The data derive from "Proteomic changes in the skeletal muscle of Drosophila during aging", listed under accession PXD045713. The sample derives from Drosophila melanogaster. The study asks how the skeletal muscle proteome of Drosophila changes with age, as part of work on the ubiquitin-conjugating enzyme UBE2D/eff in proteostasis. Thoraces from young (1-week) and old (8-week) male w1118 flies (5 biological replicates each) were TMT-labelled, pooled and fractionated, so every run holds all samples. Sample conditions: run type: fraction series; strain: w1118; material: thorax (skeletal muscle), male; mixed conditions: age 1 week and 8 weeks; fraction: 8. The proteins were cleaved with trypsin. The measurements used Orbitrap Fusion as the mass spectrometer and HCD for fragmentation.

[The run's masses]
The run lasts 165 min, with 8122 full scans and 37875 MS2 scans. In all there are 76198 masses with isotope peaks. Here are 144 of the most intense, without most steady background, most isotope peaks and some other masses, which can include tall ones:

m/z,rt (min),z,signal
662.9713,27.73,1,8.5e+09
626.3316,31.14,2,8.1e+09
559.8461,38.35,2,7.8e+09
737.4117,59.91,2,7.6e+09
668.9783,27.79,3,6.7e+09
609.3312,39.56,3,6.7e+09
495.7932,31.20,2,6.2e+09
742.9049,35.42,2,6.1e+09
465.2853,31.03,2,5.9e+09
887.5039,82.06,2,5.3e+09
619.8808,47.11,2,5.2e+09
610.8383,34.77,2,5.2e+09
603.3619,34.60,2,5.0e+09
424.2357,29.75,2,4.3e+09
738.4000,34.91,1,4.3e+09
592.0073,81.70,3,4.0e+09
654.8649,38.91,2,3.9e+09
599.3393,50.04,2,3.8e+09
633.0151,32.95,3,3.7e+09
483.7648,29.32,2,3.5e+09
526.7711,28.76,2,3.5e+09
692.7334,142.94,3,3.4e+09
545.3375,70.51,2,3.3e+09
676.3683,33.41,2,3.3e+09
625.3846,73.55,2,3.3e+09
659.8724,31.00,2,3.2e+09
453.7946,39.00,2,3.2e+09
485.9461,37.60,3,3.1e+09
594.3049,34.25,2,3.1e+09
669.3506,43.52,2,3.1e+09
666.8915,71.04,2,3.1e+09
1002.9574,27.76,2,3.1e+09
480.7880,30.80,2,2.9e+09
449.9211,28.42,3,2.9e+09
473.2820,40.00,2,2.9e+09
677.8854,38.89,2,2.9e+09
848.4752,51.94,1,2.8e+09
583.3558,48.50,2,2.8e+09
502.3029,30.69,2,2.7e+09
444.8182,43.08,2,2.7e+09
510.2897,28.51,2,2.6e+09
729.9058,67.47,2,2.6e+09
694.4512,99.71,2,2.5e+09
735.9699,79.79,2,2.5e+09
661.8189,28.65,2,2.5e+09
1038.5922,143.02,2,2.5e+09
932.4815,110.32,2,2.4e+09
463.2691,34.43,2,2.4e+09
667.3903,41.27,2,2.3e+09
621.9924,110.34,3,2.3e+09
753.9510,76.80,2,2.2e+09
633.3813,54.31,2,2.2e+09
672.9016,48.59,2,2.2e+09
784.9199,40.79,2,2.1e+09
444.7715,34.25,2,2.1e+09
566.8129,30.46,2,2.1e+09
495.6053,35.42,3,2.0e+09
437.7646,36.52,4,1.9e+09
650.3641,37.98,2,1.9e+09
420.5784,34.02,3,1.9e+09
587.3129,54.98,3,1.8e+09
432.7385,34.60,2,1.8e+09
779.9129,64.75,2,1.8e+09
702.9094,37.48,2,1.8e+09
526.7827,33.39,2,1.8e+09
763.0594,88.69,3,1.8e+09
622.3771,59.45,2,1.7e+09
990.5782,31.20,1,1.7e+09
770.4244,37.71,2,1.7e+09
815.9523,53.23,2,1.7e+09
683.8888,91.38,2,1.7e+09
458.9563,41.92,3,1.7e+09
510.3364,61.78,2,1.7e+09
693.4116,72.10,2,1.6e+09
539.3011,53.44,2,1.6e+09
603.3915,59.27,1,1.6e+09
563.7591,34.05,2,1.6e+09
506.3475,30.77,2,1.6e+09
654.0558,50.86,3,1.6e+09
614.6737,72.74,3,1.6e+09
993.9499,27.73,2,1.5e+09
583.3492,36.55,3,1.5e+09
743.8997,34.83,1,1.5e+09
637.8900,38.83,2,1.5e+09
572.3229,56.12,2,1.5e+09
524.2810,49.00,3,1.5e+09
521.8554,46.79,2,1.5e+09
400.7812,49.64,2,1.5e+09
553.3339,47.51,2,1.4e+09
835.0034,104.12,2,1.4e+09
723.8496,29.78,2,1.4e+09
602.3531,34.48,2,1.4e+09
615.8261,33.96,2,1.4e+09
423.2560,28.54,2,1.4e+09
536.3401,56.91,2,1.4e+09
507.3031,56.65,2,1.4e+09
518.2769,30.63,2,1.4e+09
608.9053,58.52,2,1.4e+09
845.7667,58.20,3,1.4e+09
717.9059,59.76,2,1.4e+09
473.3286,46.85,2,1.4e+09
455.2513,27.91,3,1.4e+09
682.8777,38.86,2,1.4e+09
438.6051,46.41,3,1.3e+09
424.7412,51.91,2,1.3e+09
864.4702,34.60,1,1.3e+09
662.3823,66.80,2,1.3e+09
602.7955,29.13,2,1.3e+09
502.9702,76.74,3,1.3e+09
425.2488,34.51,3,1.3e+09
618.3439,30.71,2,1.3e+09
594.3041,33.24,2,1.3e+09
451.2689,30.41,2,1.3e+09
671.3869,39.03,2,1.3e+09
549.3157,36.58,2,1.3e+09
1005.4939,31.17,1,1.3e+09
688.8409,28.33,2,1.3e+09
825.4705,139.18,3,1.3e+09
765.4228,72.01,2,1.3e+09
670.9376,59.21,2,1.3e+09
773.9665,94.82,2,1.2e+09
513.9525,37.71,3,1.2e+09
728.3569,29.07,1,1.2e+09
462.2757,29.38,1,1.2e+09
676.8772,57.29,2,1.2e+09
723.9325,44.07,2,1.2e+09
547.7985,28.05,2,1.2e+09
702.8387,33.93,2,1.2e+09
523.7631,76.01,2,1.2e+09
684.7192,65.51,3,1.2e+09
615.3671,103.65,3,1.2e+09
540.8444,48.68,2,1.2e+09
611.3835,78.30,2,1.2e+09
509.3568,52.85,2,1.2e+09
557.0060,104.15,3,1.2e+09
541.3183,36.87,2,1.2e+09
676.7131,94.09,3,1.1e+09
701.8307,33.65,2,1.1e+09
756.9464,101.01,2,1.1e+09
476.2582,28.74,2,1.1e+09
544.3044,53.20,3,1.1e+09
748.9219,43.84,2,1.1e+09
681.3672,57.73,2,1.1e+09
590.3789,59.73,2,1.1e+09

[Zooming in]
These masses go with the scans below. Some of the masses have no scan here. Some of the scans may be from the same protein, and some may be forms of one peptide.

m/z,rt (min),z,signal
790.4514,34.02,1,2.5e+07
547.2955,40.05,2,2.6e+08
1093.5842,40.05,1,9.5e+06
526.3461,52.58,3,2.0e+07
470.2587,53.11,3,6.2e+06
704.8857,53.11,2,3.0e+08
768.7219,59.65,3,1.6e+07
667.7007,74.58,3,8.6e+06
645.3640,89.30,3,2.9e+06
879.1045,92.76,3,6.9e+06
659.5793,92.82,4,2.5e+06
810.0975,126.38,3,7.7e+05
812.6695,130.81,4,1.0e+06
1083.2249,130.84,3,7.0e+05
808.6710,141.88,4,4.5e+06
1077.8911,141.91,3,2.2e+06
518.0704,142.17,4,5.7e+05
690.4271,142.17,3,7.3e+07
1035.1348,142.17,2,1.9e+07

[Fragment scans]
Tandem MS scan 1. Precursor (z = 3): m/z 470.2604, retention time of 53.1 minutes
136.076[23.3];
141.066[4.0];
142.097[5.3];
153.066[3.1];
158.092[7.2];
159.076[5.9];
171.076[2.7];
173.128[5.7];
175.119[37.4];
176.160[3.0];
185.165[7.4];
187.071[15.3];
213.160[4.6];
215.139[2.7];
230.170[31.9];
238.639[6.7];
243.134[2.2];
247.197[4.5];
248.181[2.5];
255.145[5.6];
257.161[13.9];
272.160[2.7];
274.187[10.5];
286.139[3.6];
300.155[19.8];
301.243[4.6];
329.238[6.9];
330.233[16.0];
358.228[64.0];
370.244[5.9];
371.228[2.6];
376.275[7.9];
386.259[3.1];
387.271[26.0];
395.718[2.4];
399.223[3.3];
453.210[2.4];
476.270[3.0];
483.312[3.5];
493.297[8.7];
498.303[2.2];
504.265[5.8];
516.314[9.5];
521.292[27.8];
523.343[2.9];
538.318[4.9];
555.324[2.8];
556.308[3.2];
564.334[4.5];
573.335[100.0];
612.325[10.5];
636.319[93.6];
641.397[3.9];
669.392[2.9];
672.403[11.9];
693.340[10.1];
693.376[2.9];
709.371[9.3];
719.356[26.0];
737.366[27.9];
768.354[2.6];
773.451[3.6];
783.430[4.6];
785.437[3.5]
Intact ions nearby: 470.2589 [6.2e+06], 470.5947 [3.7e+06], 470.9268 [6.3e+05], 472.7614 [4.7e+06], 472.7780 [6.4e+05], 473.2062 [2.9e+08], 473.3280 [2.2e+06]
Match: [+229.1629]-QYDTVGELVR, near certain, 99%
Annotation: y_5 at 573.335, b_3 at 636.319, b_1 at 358.228, y_1 at 175.119, intact tag at 230.170, b_4 at 737.366, b_2 at 521.292, y_3 at 387.271, b_4-H2O at 719.356, immonium Y at 136.076, internal-GEL at 300.155, a_1 at 330.233, internal-GE at 187.071, y_2-NH3 at 257.161, y_6 at 672.403, y_2 at 274.187, y_4 at 516.314, a_4 at 709.371, a_2 at 493.297, internal-LV-CO at 185.165, y_1-NH3 at 158.092, y_3-NH3 at 370.244, internal-GE-CO at 159.076, b_2-NH3 at 504.265, internal-LV at 213.160, y_7 at 773.451, internal-VGE at 286.139, internal-VGEL at 399.223, y_5-NH3 at 556.308, y_5-H2O at 555.324, internal-EL-CO at 215.139, y_4-H2O at 498.303, internal-EL at 243.134

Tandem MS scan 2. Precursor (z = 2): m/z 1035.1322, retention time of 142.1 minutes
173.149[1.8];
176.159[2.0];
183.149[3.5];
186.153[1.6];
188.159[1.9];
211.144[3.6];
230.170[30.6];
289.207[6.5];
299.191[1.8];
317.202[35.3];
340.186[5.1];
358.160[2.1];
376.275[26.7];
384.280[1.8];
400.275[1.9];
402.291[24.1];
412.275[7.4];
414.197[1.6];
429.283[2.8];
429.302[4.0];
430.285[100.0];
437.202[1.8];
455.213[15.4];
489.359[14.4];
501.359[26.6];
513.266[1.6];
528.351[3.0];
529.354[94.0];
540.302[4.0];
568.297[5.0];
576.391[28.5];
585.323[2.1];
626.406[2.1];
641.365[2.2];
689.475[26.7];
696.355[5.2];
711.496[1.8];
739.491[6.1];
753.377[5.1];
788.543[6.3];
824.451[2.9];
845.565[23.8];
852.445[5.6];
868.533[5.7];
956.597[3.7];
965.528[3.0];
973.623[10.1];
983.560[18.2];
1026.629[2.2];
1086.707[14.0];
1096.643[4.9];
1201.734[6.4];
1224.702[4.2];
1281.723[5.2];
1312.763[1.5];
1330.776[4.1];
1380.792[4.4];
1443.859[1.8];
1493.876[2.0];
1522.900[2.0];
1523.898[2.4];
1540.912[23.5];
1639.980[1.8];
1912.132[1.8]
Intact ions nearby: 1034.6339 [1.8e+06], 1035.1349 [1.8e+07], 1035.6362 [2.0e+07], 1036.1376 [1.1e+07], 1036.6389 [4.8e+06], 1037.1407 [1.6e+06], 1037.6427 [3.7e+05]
Match: [+229.1629]-SLVPLEDLQGVLSLK[+229.1629], near certain, 99%
Annotation: b_2 at 430.285, b_3 at 529.354, b_1 at 317.202, intact tag at 230.170, y_3 at 576.391, y_4 at 689.475, y_1 at 376.275, a_3 at 501.359, a_2 at 402.291, y_6 at 845.565, y_12 at 1540.912, b_7 at 983.560, internal-PLED at 455.213, y_2 at 489.359, y_8 at 1086.707, y_7 at 973.623, b_2-H2O at 412.275, a_1 at 289.207, y_9 at 1201.734, y_5 at 788.543, b_5 at 739.491, b_6 at 868.533, b_10 at 1281.723, internal-PLEDLQ at 696.355, internal-PLE at 340.186, internal-PLEDL at 568.297, b_8 at 1096.643, b_11 at 1380.792, b_9 at 1224.702, y_10 at 1330.776, y_7-NH3 at 956.597, internal-PL at 211.144, internal-PL-CO at 183.149, y_12-NH3 at 1523.898, parent-NH3(2+) at 1026.629, b_4 at 626.406, internal-LED at 358.160, y_12-H2O at 1522.900, b_12 at 1493.876, y_13 at 1639.980, y_11 at 1443.859, a_5 at 711.496, internal-DLQG at 414.197, y_10-H2O at 1312.763

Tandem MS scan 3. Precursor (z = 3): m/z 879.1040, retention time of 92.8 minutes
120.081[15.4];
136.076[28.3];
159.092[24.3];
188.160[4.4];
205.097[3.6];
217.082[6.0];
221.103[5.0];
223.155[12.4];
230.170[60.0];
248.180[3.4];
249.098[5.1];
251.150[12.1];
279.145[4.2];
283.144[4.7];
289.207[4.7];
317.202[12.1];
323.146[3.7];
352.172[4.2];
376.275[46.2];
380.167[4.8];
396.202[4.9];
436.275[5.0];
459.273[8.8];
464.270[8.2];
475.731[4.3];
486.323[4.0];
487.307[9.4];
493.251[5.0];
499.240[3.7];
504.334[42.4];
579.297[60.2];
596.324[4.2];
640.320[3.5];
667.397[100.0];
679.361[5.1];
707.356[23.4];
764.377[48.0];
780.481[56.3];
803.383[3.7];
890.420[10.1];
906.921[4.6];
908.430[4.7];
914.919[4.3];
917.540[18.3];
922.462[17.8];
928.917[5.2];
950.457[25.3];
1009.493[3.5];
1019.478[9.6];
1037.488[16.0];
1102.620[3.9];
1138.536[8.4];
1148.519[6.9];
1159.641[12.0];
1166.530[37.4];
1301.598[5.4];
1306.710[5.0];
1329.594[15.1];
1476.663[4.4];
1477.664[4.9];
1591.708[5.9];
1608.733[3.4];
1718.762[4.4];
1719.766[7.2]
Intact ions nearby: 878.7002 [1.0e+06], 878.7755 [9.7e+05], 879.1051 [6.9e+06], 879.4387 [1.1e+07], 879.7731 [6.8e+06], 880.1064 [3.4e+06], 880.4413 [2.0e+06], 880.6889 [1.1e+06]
Match: [+229.1629]-SFDQGWSEYFGGQHLYQK[+229.1629], near certain, 99%
Annotation: y_3 at 667.397, b_3 at 579.297, intact tag at 230.170, y_4 at 780.481, b_5 at 764.377, y_1 at 376.275, y_2 at 504.334, b_8 at 1166.530, immonium Y at 136.076, b_6 at 950.457, immonium W at 159.092, b_4 at 707.356, y_5 at 917.540, a_6 at 922.462, b_7 at 1037.488, immonium F at 120.081, b_9 at 1329.594, internal-HL-CO at 223.155, internal-HL at 251.150, b_1 at 317.202, y_8 at 1159.641, b_7-H2O at 1019.478, y_2-NH3 at 487.307, y_5(2+) at 459.273, a_8 at 1138.536, b_2 at 464.270, b_13 iso1 at 1719.766, b_8-H2O at 1148.519, internal-SE at 217.082, a_9 at 1301.598, a_4 at 679.361, y_9 at 1306.710, a_2 at 436.275, b_10 iso1 at 1477.664, internal-GGQH at 380.167, a_1 at 289.207, b_10 at 1476.663, b_13 at 1718.762, y_2-H2O at 486.323, y_7 at 1102.620, internal-GQH at 323.146, internal-FG at 205.097, a_7 at 1009.493

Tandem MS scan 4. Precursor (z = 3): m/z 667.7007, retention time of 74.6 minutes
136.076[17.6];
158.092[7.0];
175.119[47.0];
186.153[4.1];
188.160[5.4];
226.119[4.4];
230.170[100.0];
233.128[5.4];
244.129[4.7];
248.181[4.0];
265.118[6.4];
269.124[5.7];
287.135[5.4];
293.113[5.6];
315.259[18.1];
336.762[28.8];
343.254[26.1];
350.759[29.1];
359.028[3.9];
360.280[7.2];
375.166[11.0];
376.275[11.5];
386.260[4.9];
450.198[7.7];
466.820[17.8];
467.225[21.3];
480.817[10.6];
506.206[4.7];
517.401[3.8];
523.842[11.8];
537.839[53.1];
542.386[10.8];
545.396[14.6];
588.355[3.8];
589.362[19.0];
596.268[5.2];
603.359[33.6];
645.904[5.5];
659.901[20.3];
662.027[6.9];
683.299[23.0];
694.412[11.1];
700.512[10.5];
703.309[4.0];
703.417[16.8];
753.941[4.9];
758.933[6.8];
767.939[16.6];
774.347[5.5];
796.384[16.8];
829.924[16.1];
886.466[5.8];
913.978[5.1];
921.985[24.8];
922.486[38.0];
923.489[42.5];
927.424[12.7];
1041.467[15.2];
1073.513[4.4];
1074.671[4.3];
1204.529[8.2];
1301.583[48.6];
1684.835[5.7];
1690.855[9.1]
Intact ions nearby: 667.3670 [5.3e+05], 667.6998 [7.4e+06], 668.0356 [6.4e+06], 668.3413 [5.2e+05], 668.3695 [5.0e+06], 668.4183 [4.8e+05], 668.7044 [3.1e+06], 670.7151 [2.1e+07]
Match: [+229.1629]-LK[+229.1629]PYNMLSEYER, near certain, 99%
Annotation: intact tag at 230.170, b_5(2+) at 537.839, y_10 at 1301.583, y_1 at 175.119, b_6(2+) at 603.359, b_2(2+) at 350.759, b_1 at 343.254, y_5 at 683.299, y_3 at 467.225, b_7(2+) at 659.901, a_1 at 315.259, immonium Y at 136.076, y_6 at 796.384, b_8(2+) at 703.417, b_9(2+) at 767.939, y_11(2+) at 829.924, y_8 at 1041.467, y_7 at 927.424, b_8-H2O(2+) at 694.412, internal-PYN at 375.166, b_4(2+) at 480.817, b_2 at 700.512, y_9 at 1204.529, y_3-NH3 at 450.198, y_1-NH3 at 158.092, parent-NH3(3+) at 662.027, b_9-H2O(2+) at 758.933, internal-EY-CO at 265.118, internal-EY at 293.113, y_2-NH3 at 287.135, y_4 at 596.268, internal-PYNM at 506.206, b_5 at 1074.671

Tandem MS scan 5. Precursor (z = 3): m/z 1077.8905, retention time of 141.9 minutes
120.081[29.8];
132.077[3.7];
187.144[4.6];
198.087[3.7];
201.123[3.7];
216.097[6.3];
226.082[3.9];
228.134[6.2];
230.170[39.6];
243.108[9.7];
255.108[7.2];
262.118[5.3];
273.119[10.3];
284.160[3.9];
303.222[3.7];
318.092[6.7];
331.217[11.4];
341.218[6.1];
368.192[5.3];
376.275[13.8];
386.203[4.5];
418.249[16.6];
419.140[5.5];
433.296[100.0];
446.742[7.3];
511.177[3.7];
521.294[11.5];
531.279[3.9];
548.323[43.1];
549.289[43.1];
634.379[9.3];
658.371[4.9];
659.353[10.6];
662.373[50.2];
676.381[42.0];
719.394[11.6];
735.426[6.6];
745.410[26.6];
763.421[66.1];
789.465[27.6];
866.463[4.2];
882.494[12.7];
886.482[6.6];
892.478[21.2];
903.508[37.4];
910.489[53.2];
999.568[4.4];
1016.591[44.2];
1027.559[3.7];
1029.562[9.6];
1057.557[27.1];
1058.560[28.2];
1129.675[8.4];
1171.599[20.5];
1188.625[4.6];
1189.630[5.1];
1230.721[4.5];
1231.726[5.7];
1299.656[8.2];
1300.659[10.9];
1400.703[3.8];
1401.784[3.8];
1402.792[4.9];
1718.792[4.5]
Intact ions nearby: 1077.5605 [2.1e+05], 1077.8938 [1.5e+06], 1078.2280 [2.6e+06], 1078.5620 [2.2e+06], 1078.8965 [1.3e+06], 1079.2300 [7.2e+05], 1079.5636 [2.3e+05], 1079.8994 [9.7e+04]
Match: [+229.1629]-TSMLTFFNQTSDDLGNTILNLQDGK[+229.1629], near certain, 99%
Annotation: y_2 at 433.296, b_5 at 763.421, b_6 at 910.489, b_4 at 662.373, y_7 at 1016.591, y_3 at 548.323, b_3 at 549.289, y_4 at 676.381, intact tag at 230.170, y_6 at 903.508, immonium F at 120.081, b_7 iso1 at 1058.560, y_5 at 789.465, b_7 at 1057.557, b_5-H2O at 745.410, b_6-H2O at 892.478, b_8 at 1171.599, b_2 at 418.249, y_1 at 376.275, a_6 at 882.494, a_3 at 521.294, b_1 at 331.217, b_9 iso1 at 1300.659, y_4-NH3 at 659.353, internal-GNT at 273.119, internal-NQ at 243.108, a_7 at 1029.562, a_4 at 634.379, y_8 at 1129.675, b_9 at 1299.656, internal-GNT-H2O at 255.108, internal-SDD at 318.092, y_6-NH3 at 886.482, a_5 at 735.426, internal-NT at 216.097, internal-LN at 228.134, internal-ILN at 341.218, y_9 iso1 at 1231.726, internal-TSDD at 419.140, internal-FN at 262.118, y_4-H2O at 658.371, y_11 iso1 at 1402.792, internal-LGNT at 386.203, y_9 at 1230.721, y_7-NH3 at 999.568, b_3-H2O at 531.279, b_10 at 1400.703, y_11 at 1401.784, internal-NT-H2O at 198.087, a_1 at 303.222

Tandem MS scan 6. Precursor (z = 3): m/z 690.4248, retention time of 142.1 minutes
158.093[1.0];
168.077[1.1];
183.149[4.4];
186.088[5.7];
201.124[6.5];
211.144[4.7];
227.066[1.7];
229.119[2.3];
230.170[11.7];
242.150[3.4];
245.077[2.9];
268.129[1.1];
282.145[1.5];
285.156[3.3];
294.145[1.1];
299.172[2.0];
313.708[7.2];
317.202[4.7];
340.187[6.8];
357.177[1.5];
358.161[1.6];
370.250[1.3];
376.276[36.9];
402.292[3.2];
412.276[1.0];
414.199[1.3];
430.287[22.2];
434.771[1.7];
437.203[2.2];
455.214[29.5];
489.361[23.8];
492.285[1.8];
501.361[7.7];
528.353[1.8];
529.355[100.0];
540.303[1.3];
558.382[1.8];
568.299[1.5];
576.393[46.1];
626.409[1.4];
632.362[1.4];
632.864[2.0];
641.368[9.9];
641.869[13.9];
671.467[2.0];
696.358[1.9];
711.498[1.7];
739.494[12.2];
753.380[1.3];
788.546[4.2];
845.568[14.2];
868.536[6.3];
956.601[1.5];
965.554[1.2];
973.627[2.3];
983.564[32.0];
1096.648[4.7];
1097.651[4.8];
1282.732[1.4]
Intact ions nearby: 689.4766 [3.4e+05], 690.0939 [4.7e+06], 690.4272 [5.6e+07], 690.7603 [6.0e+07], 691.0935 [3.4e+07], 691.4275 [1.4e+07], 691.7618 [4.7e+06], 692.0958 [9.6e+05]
The same neutral mass as scan 2, at another charge and at about the same time. Shared peaks include that scan's b_7, b_8, y_1, y_2, y_3, y_5, y_6 and y_7.
Match: [+229.1629]-SLVPLEDLQGVLSLK[+229.1629], near certain, 99%
Annotation: b_3 at 529.355, y_3 at 576.393, y_1 at 376.276, b_7 at 983.564, internal-PLED at 455.214, y_2 at 489.361, b_2 at 430.287, y_6 at 845.568, b_5 at 739.494, intact tag at 230.170, a_3 at 501.361, internal-PLE at 340.187, internal-LS at 201.124, b_6 at 868.536, internal-QG at 186.088, b_8 iso1 at 1097.651, internal-PL at 211.144, b_8 at 1096.648, b_1 at 317.202, internal-PL-CO at 183.149, y_5 at 788.546, internal-LQ at 242.150, internal-QGV at 285.156, a_2 at 402.292, internal-ED at 245.077, internal-DL at 229.119, y_7 at 973.627, internal-LQG at 299.172, y_4-H2O at 671.467, internal-PLEDLQ at 696.358, y_3-H2O at 558.382, internal-ED-H2O at 227.066, a_5 at 711.498, internal-LED at 358.161, internal-PLEDL at 568.299, y_7-NH3 at 956.601, internal-DLQ at 357.177, b_4 at 626.409, internal-DLQG at 414.199, b_7-H2O at 965.554, b_2-H2O at 412.276, internal-QG-CO at 158.093

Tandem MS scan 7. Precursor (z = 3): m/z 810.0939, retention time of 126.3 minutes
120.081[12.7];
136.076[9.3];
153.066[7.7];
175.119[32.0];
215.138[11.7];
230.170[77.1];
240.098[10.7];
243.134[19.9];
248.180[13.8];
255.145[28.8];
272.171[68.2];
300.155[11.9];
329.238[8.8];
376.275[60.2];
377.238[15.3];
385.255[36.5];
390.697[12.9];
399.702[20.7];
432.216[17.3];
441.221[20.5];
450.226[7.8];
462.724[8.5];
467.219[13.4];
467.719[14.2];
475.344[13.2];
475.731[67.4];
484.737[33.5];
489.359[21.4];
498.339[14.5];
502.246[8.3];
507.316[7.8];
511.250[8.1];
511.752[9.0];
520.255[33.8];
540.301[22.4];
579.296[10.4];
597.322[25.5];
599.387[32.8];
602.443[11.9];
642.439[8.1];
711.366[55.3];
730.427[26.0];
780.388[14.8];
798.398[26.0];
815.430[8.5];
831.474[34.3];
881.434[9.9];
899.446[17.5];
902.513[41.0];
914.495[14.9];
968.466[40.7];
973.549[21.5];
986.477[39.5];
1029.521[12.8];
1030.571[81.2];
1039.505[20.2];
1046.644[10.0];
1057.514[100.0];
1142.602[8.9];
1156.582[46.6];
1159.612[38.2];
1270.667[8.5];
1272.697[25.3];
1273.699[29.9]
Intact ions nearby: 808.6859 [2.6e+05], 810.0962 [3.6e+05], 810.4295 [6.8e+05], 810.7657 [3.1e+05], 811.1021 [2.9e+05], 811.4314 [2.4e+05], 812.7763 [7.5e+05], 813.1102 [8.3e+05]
Match: [+229.1629]-FYGNSTSAVLEGAATMTLLPR, near certain, 99%
Annotation: b_8 at 1057.514, y_10 at 1030.571, intact tag at 230.170, y_2 at 272.171, b_4 at 711.366, b_9 at 1156.582, y_8 at 902.513, b_7-H2O at 968.466, b_7 at 986.477, y_11 at 1159.612, y_3 at 385.255, y_7 at 831.474, y_5 at 599.387, y_1 at 175.119, y_12 iso1 at 1273.699, y_2-NH3 at 255.145, y_6 at 730.427, b_5 at 798.398, b_3 at 597.322, y_12 at 1272.697, b_2 at 540.301, y_9 at 973.549, b_8-H2O at 1039.505, internal-LE at 243.134, b_6 at 899.446, b_1 at 377.238, b_5-H2O at 780.388, y_4 at 498.339, a_8 at 1029.521, immonium F at 120.081, internal-LEG at 300.155, internal-TL at 215.138, b_6-H2O at 881.434, immonium Y at 136.076

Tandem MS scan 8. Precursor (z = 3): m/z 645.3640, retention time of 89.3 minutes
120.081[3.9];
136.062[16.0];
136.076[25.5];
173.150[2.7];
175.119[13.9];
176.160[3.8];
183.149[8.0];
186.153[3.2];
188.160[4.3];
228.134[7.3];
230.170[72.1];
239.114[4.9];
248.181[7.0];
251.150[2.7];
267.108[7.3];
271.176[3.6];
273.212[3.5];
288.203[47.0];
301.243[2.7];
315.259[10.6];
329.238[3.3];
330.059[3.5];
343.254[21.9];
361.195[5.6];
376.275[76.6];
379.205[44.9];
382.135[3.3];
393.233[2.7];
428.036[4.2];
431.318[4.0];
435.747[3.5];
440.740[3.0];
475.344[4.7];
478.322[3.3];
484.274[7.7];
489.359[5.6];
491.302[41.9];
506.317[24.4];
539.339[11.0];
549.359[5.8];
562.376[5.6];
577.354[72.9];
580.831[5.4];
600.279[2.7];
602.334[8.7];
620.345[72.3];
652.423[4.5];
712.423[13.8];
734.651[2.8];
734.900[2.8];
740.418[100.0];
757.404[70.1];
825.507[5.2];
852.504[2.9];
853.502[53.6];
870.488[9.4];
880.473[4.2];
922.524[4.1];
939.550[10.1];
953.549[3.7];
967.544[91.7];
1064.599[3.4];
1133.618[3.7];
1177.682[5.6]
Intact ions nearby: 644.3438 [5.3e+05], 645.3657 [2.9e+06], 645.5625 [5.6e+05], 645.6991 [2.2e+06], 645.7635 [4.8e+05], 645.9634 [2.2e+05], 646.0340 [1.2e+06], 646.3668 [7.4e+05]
Match: [+229.1629]-LYAYLNPLHEDK[+229.1629], near certain, 99%
Annotation: b_4 at 740.418, b_6 at 967.544, y_1 at 376.275, b_3 at 577.354, y_3 at 620.345, intact tag at 230.170, y_4 at 757.404, b_5 at 853.502, y_4(2+) at 379.205, y_2 at 491.302, immonium Y at 136.076, b_2 at 506.317, b_1 at 343.254, a_4 at 712.423, a_1 at 315.259, a_6 at 939.550, y_5 at 870.488, y_3-H2O at 602.334, y_6(2+) at 484.274, internal-LN at 228.134, internal-HE at 267.108, a_3 at 549.359, b_8 at 1177.682, a_5 at 825.507, internal-HE-CO at 239.114, y_5(2+) at 435.747, b_7 at 1064.599, a_2 at 478.322, internal-HED at 382.135, internal-LH at 251.150

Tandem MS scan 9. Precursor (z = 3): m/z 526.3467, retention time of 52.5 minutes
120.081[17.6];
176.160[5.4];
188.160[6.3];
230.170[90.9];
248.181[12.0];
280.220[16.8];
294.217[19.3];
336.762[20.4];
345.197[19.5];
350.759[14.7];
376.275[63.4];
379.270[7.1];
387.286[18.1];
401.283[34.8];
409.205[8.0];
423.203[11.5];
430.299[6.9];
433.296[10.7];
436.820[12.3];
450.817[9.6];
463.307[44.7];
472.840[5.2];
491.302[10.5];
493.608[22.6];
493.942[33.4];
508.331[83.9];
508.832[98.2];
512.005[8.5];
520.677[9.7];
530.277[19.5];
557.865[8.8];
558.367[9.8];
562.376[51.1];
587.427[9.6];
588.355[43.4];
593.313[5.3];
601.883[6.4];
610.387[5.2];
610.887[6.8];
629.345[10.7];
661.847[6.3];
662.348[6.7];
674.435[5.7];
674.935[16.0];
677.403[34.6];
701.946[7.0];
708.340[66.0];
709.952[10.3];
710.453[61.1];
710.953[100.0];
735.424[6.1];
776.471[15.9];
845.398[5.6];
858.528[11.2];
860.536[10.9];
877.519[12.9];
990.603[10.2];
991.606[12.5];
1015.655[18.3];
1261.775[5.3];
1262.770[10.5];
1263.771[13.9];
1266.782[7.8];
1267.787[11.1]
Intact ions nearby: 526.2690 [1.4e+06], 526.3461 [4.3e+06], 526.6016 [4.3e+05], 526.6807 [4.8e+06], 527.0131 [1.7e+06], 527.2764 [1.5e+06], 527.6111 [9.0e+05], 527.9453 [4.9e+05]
Match: [+229.1629]-K[+229.1629]LTVDVSK[+229.1629], near certain, 99%
Annotation: b_5(2+) iso1 at 508.832, intact tag at 230.170, b_5(2+) at 508.331, y_1 at 376.275, y_3 at 562.376, y_2 at 463.307, b_3(2+) at 401.283, y_4 at 677.403, b_1(2+) at 294.217, b_5 at 1015.655, y_5 at 776.471, b_2(2+) at 350.759, y_6 at 877.519, y_7 iso1 at 991.606, y_7 at 990.603, b_6(2+) iso1 at 558.367, b_1 at 587.427, b_4(2+) at 450.817, b_6(2+) at 557.865

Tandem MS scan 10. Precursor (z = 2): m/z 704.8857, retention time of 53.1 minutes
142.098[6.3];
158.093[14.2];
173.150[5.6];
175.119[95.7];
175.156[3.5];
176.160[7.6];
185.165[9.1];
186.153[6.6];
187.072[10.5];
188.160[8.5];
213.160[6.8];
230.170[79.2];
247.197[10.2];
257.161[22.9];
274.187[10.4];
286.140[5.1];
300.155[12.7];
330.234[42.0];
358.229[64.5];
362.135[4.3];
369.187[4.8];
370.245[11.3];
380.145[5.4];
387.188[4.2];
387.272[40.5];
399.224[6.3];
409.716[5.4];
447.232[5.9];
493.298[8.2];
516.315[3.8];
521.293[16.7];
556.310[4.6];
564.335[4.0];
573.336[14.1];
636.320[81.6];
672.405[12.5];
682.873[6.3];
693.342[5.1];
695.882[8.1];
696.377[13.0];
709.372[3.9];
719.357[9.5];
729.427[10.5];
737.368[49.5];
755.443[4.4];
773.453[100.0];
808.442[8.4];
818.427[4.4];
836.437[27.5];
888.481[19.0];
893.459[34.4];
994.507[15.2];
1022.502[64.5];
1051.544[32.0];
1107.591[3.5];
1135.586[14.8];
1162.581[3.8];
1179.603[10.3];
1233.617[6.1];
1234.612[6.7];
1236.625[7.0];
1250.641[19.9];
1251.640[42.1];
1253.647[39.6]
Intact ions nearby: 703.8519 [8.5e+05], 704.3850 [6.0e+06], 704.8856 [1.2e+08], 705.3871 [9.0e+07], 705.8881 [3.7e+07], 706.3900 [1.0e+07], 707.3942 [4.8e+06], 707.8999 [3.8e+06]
Same neutral mass as scan 1, at another charge and at about the same time. The peaks in common include scan 1's b_4, y_1, y_2, y_3, y_4, y_5, y_6 and y_7.
Match: [+229.1629]-QYDTVGELVR, near certain, 99%
Annotation: y_7 at 773.453, y_1 at 175.119, b_3 at 636.320, intact tag at 230.170, b_1 at 358.229, b_7 at 1022.502, b_4 at 737.368, a_1 at 330.234, y_3 at 387.272, b_6 at 893.459, y_9 at 1051.544, b_5 at 836.437, y_2-NH3 at 257.161, y_8 at 888.481, b_2 at 521.293, a_7 at 994.507, b_8 at 1135.586, y_1-NH3 at 158.093, y_5 at 573.336, parent-NH3(2+) at 696.377, internal-GEL at 300.155, y_6 at 672.405, y_3-NH3 at 370.245, internal-GE at 187.072, y_2 at 274.187, b_4-H2O at 719.357, internal-LV-CO at 185.165, a_5 at 808.442, a_2 at 493.298, parent-H2O(2+) at 695.882, internal-LV at 213.160, internal-VGEL at 399.224, internal-YDT at 380.145, internal-VGE at 286.140, y_5-NH3 at 556.310, b_5-H2O at 818.427, y_7-H2O at 755.443, internal-YDT-H2O at 362.135, internal-TVGE at 387.188, a_4 at 709.372, y_4 at 516.315, a_8 at 1107.591

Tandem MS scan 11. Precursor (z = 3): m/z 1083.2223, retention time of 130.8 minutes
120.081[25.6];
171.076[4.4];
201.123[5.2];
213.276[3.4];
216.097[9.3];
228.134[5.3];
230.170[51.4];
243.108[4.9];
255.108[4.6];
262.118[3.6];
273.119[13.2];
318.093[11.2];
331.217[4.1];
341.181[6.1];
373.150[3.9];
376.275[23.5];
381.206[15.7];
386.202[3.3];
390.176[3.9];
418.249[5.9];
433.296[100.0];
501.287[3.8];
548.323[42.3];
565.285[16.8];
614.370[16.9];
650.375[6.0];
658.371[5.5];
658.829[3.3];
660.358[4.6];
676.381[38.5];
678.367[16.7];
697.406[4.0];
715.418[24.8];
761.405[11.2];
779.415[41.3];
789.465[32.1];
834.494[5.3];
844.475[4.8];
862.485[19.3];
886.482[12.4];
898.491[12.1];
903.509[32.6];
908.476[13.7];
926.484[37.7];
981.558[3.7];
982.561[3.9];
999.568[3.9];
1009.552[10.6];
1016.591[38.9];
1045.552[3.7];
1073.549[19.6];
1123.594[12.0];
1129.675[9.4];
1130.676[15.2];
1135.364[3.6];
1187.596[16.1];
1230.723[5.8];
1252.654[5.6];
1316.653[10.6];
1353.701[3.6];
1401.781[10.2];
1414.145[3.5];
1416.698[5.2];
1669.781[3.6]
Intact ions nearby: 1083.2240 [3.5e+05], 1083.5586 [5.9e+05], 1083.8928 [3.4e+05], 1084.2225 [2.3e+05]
Compared with scan 5, this peptide measures about 16.00 Da heavier. The peaks in common include that scan's y_3, y_4, y_5, y_6, y_7, y_8, y_9 and y_11. Shifted by that mass: that scan's b_3 to 565.285, b_4 to 678.367, b_5 to 779.415, b_6 to 926.484, b_7 to 1073.549.
Match: [+229.1629]-TSM[+15.9949]LTFFNQTSDDLGNTILNLQDGK[+229.1629], near certain, 99%
Annotation: y_2 at 433.296, intact tag at 230.170, y_3 at 548.323, b_5 at 779.415, y_7 at 1016.591, y_4 at 676.381, b_6 at 926.484, y_6 at 903.509, y_5 at 789.465, immonium F at 120.081, b_5-CH4SO at 715.418, y_1 at 376.275, b_7 at 1073.549, b_6-CH4SO at 862.485, b_4-CH4SO at 614.370, b_3 at 565.285, b_4 at 678.367, b_8 at 1187.596, b_6-H2O at 908.476, internal-GNT at 273.119, y_6-NH3 at 886.482, a_6 at 898.491, b_8-CH4SO at 1123.594, internal-SDD at 318.093, b_5-H2O at 761.405, b_7-CH4SO at 1009.552, y_11 at 1401.781, y_8 at 1129.675, internal-NT at 216.097, a_4 at 650.375, b_2 at 418.249, y_9 at 1230.723, y_4-H2O at 658.371, internal-LN at 228.134, b_10 at 1416.698, internal-NQ at 243.108, b_4-H2O at 660.358, internal-GNT-H2O at 255.108, b_1 at 331.217, internal-FNQ at 390.176, y_7-NH3 at 999.568, b_3-CH4SO at 501.287, a_7 at 1045.552, internal-FN at 262.118, b_13-CH4SO at 1669.781, internal-LGNT at 386.202

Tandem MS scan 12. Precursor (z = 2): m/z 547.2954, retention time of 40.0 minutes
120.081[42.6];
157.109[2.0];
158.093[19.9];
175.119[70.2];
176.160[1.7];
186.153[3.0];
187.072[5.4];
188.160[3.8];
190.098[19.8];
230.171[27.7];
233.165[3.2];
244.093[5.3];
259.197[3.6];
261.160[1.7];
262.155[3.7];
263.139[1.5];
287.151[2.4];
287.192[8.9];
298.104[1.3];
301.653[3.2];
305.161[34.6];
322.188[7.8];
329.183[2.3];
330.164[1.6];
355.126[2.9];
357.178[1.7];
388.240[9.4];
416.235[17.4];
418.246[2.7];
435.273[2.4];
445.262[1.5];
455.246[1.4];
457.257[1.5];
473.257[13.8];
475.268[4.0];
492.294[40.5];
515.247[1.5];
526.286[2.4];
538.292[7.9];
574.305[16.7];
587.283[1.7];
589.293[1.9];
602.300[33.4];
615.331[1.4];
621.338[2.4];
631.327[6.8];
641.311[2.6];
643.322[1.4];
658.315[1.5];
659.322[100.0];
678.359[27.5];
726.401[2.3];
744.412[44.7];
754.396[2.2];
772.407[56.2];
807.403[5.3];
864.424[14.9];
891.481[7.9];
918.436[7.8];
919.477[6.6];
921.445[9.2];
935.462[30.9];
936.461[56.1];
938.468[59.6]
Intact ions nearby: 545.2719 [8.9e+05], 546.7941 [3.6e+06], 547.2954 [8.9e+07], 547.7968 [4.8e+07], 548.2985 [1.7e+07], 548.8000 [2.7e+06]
Match: [+229.1629]-GEGEGLFR, near certain, 99%
Annotation: b_5 at 659.322, y_1 at 175.119, b_6 at 772.407, a_6 at 744.412, immonium F at 120.081, y_4 at 492.294, y_2-NH3 at 305.161, b_4 at 602.300, intact tag at 230.171, y_6 at 678.359, y_1-NH3 at 158.093, b_2 at 416.235, a_4 at 574.305, b_3 at 473.257, a_2 at 388.240, b_1 at 287.192, a_7 at 891.481, parent-H2O(2+) at 538.292, y_2 at 322.188, a_5 at 631.327, b_7 at 919.477, internal-EG at 187.072, internal-GEG at 244.093, y_7 at 807.403, y_4-NH3 at 475.268, a_1 at 259.197, internal-LF-CO at 233.165, y_3-NH3 at 418.246, b_5-H2O at 641.311, y_3 at 435.273, y_5 at 621.338, b_6-H2O at 754.396, y_1-H2O at 157.109, internal-GEGL at 357.178, internal-LF at 261.160, a_3 at 445.262, b_3-H2O at 455.246

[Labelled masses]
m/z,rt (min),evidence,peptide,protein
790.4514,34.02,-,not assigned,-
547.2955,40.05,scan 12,[+229.1629]-GEGEGLFR,RyR
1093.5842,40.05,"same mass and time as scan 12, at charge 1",[+229.1629]-GEGEGLFR,RyR
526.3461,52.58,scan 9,[+229.1629]-K[+229.1629]LTVDVSK[+229.1629],RyR
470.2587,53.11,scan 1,[+229.1629]-QYDTVGELVR,RyR
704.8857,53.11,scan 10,[+229.1629]-QYDTVGELVR,RyR
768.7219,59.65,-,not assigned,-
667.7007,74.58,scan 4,[+229.1629]-LK[+229.1629]PYNMLSEYER,RyR
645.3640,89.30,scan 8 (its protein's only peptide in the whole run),[+229.1629]-LYAYLNPLHEDK[+229.1629],HDAC6 (rests on one peptide)
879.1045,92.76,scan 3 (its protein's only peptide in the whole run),[+229.1629]-SFDQGWSEYFGGQHLYQK[+229.1629],mt:ND5 (rests on one peptide)
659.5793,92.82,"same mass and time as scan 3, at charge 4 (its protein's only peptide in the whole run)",[+229.1629]-SFDQGWSEYFGGQHLYQK[+229.1629],mt:ND5 (rests on one peptide)
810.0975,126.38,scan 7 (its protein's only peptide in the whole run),[+229.1629]-FYGNSTSAVLEGAATMTLLPR,Orp8 (rests on one peptide)
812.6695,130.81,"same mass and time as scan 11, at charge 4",[+229.1629]-TSM[+15.9949]LTFFNQTSDDLGNTILNLQDGK[+229.1629],RyR
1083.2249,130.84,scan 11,[+229.1629]-TSM[+15.9949]LTFFNQTSDDLGNTILNLQDGK[+229.1629],RyR
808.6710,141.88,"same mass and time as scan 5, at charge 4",[+229.1629]-TSMLTFFNQTSDDLGNTILNLQDGK[+229.1629],RyR
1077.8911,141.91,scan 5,[+229.1629]-TSMLTFFNQTSDDLGNTILNLQDGK[+229.1629],RyR
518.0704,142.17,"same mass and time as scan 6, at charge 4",[+229.1629]-SLVPLEDLQGVLSLK[+229.1629],RyR
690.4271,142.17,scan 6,[+229.1629]-SLVPLEDLQGVLSLK[+229.1629],RyR
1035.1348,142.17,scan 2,[+229.1629]-SLVPLEDLQGVLSLK[+229.1629],RyR

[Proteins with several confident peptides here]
- Scans 1, 2, 4, 5, 6, 9, 10, 11 and 12: 6 peptides of Ryanodine receptor (RyR, Q24498). These scans cover residues 2194-2203, 2458-2465, 2553-2567, 2719-2726, 2887-2898 and 3194-3218 of its 5127 residues.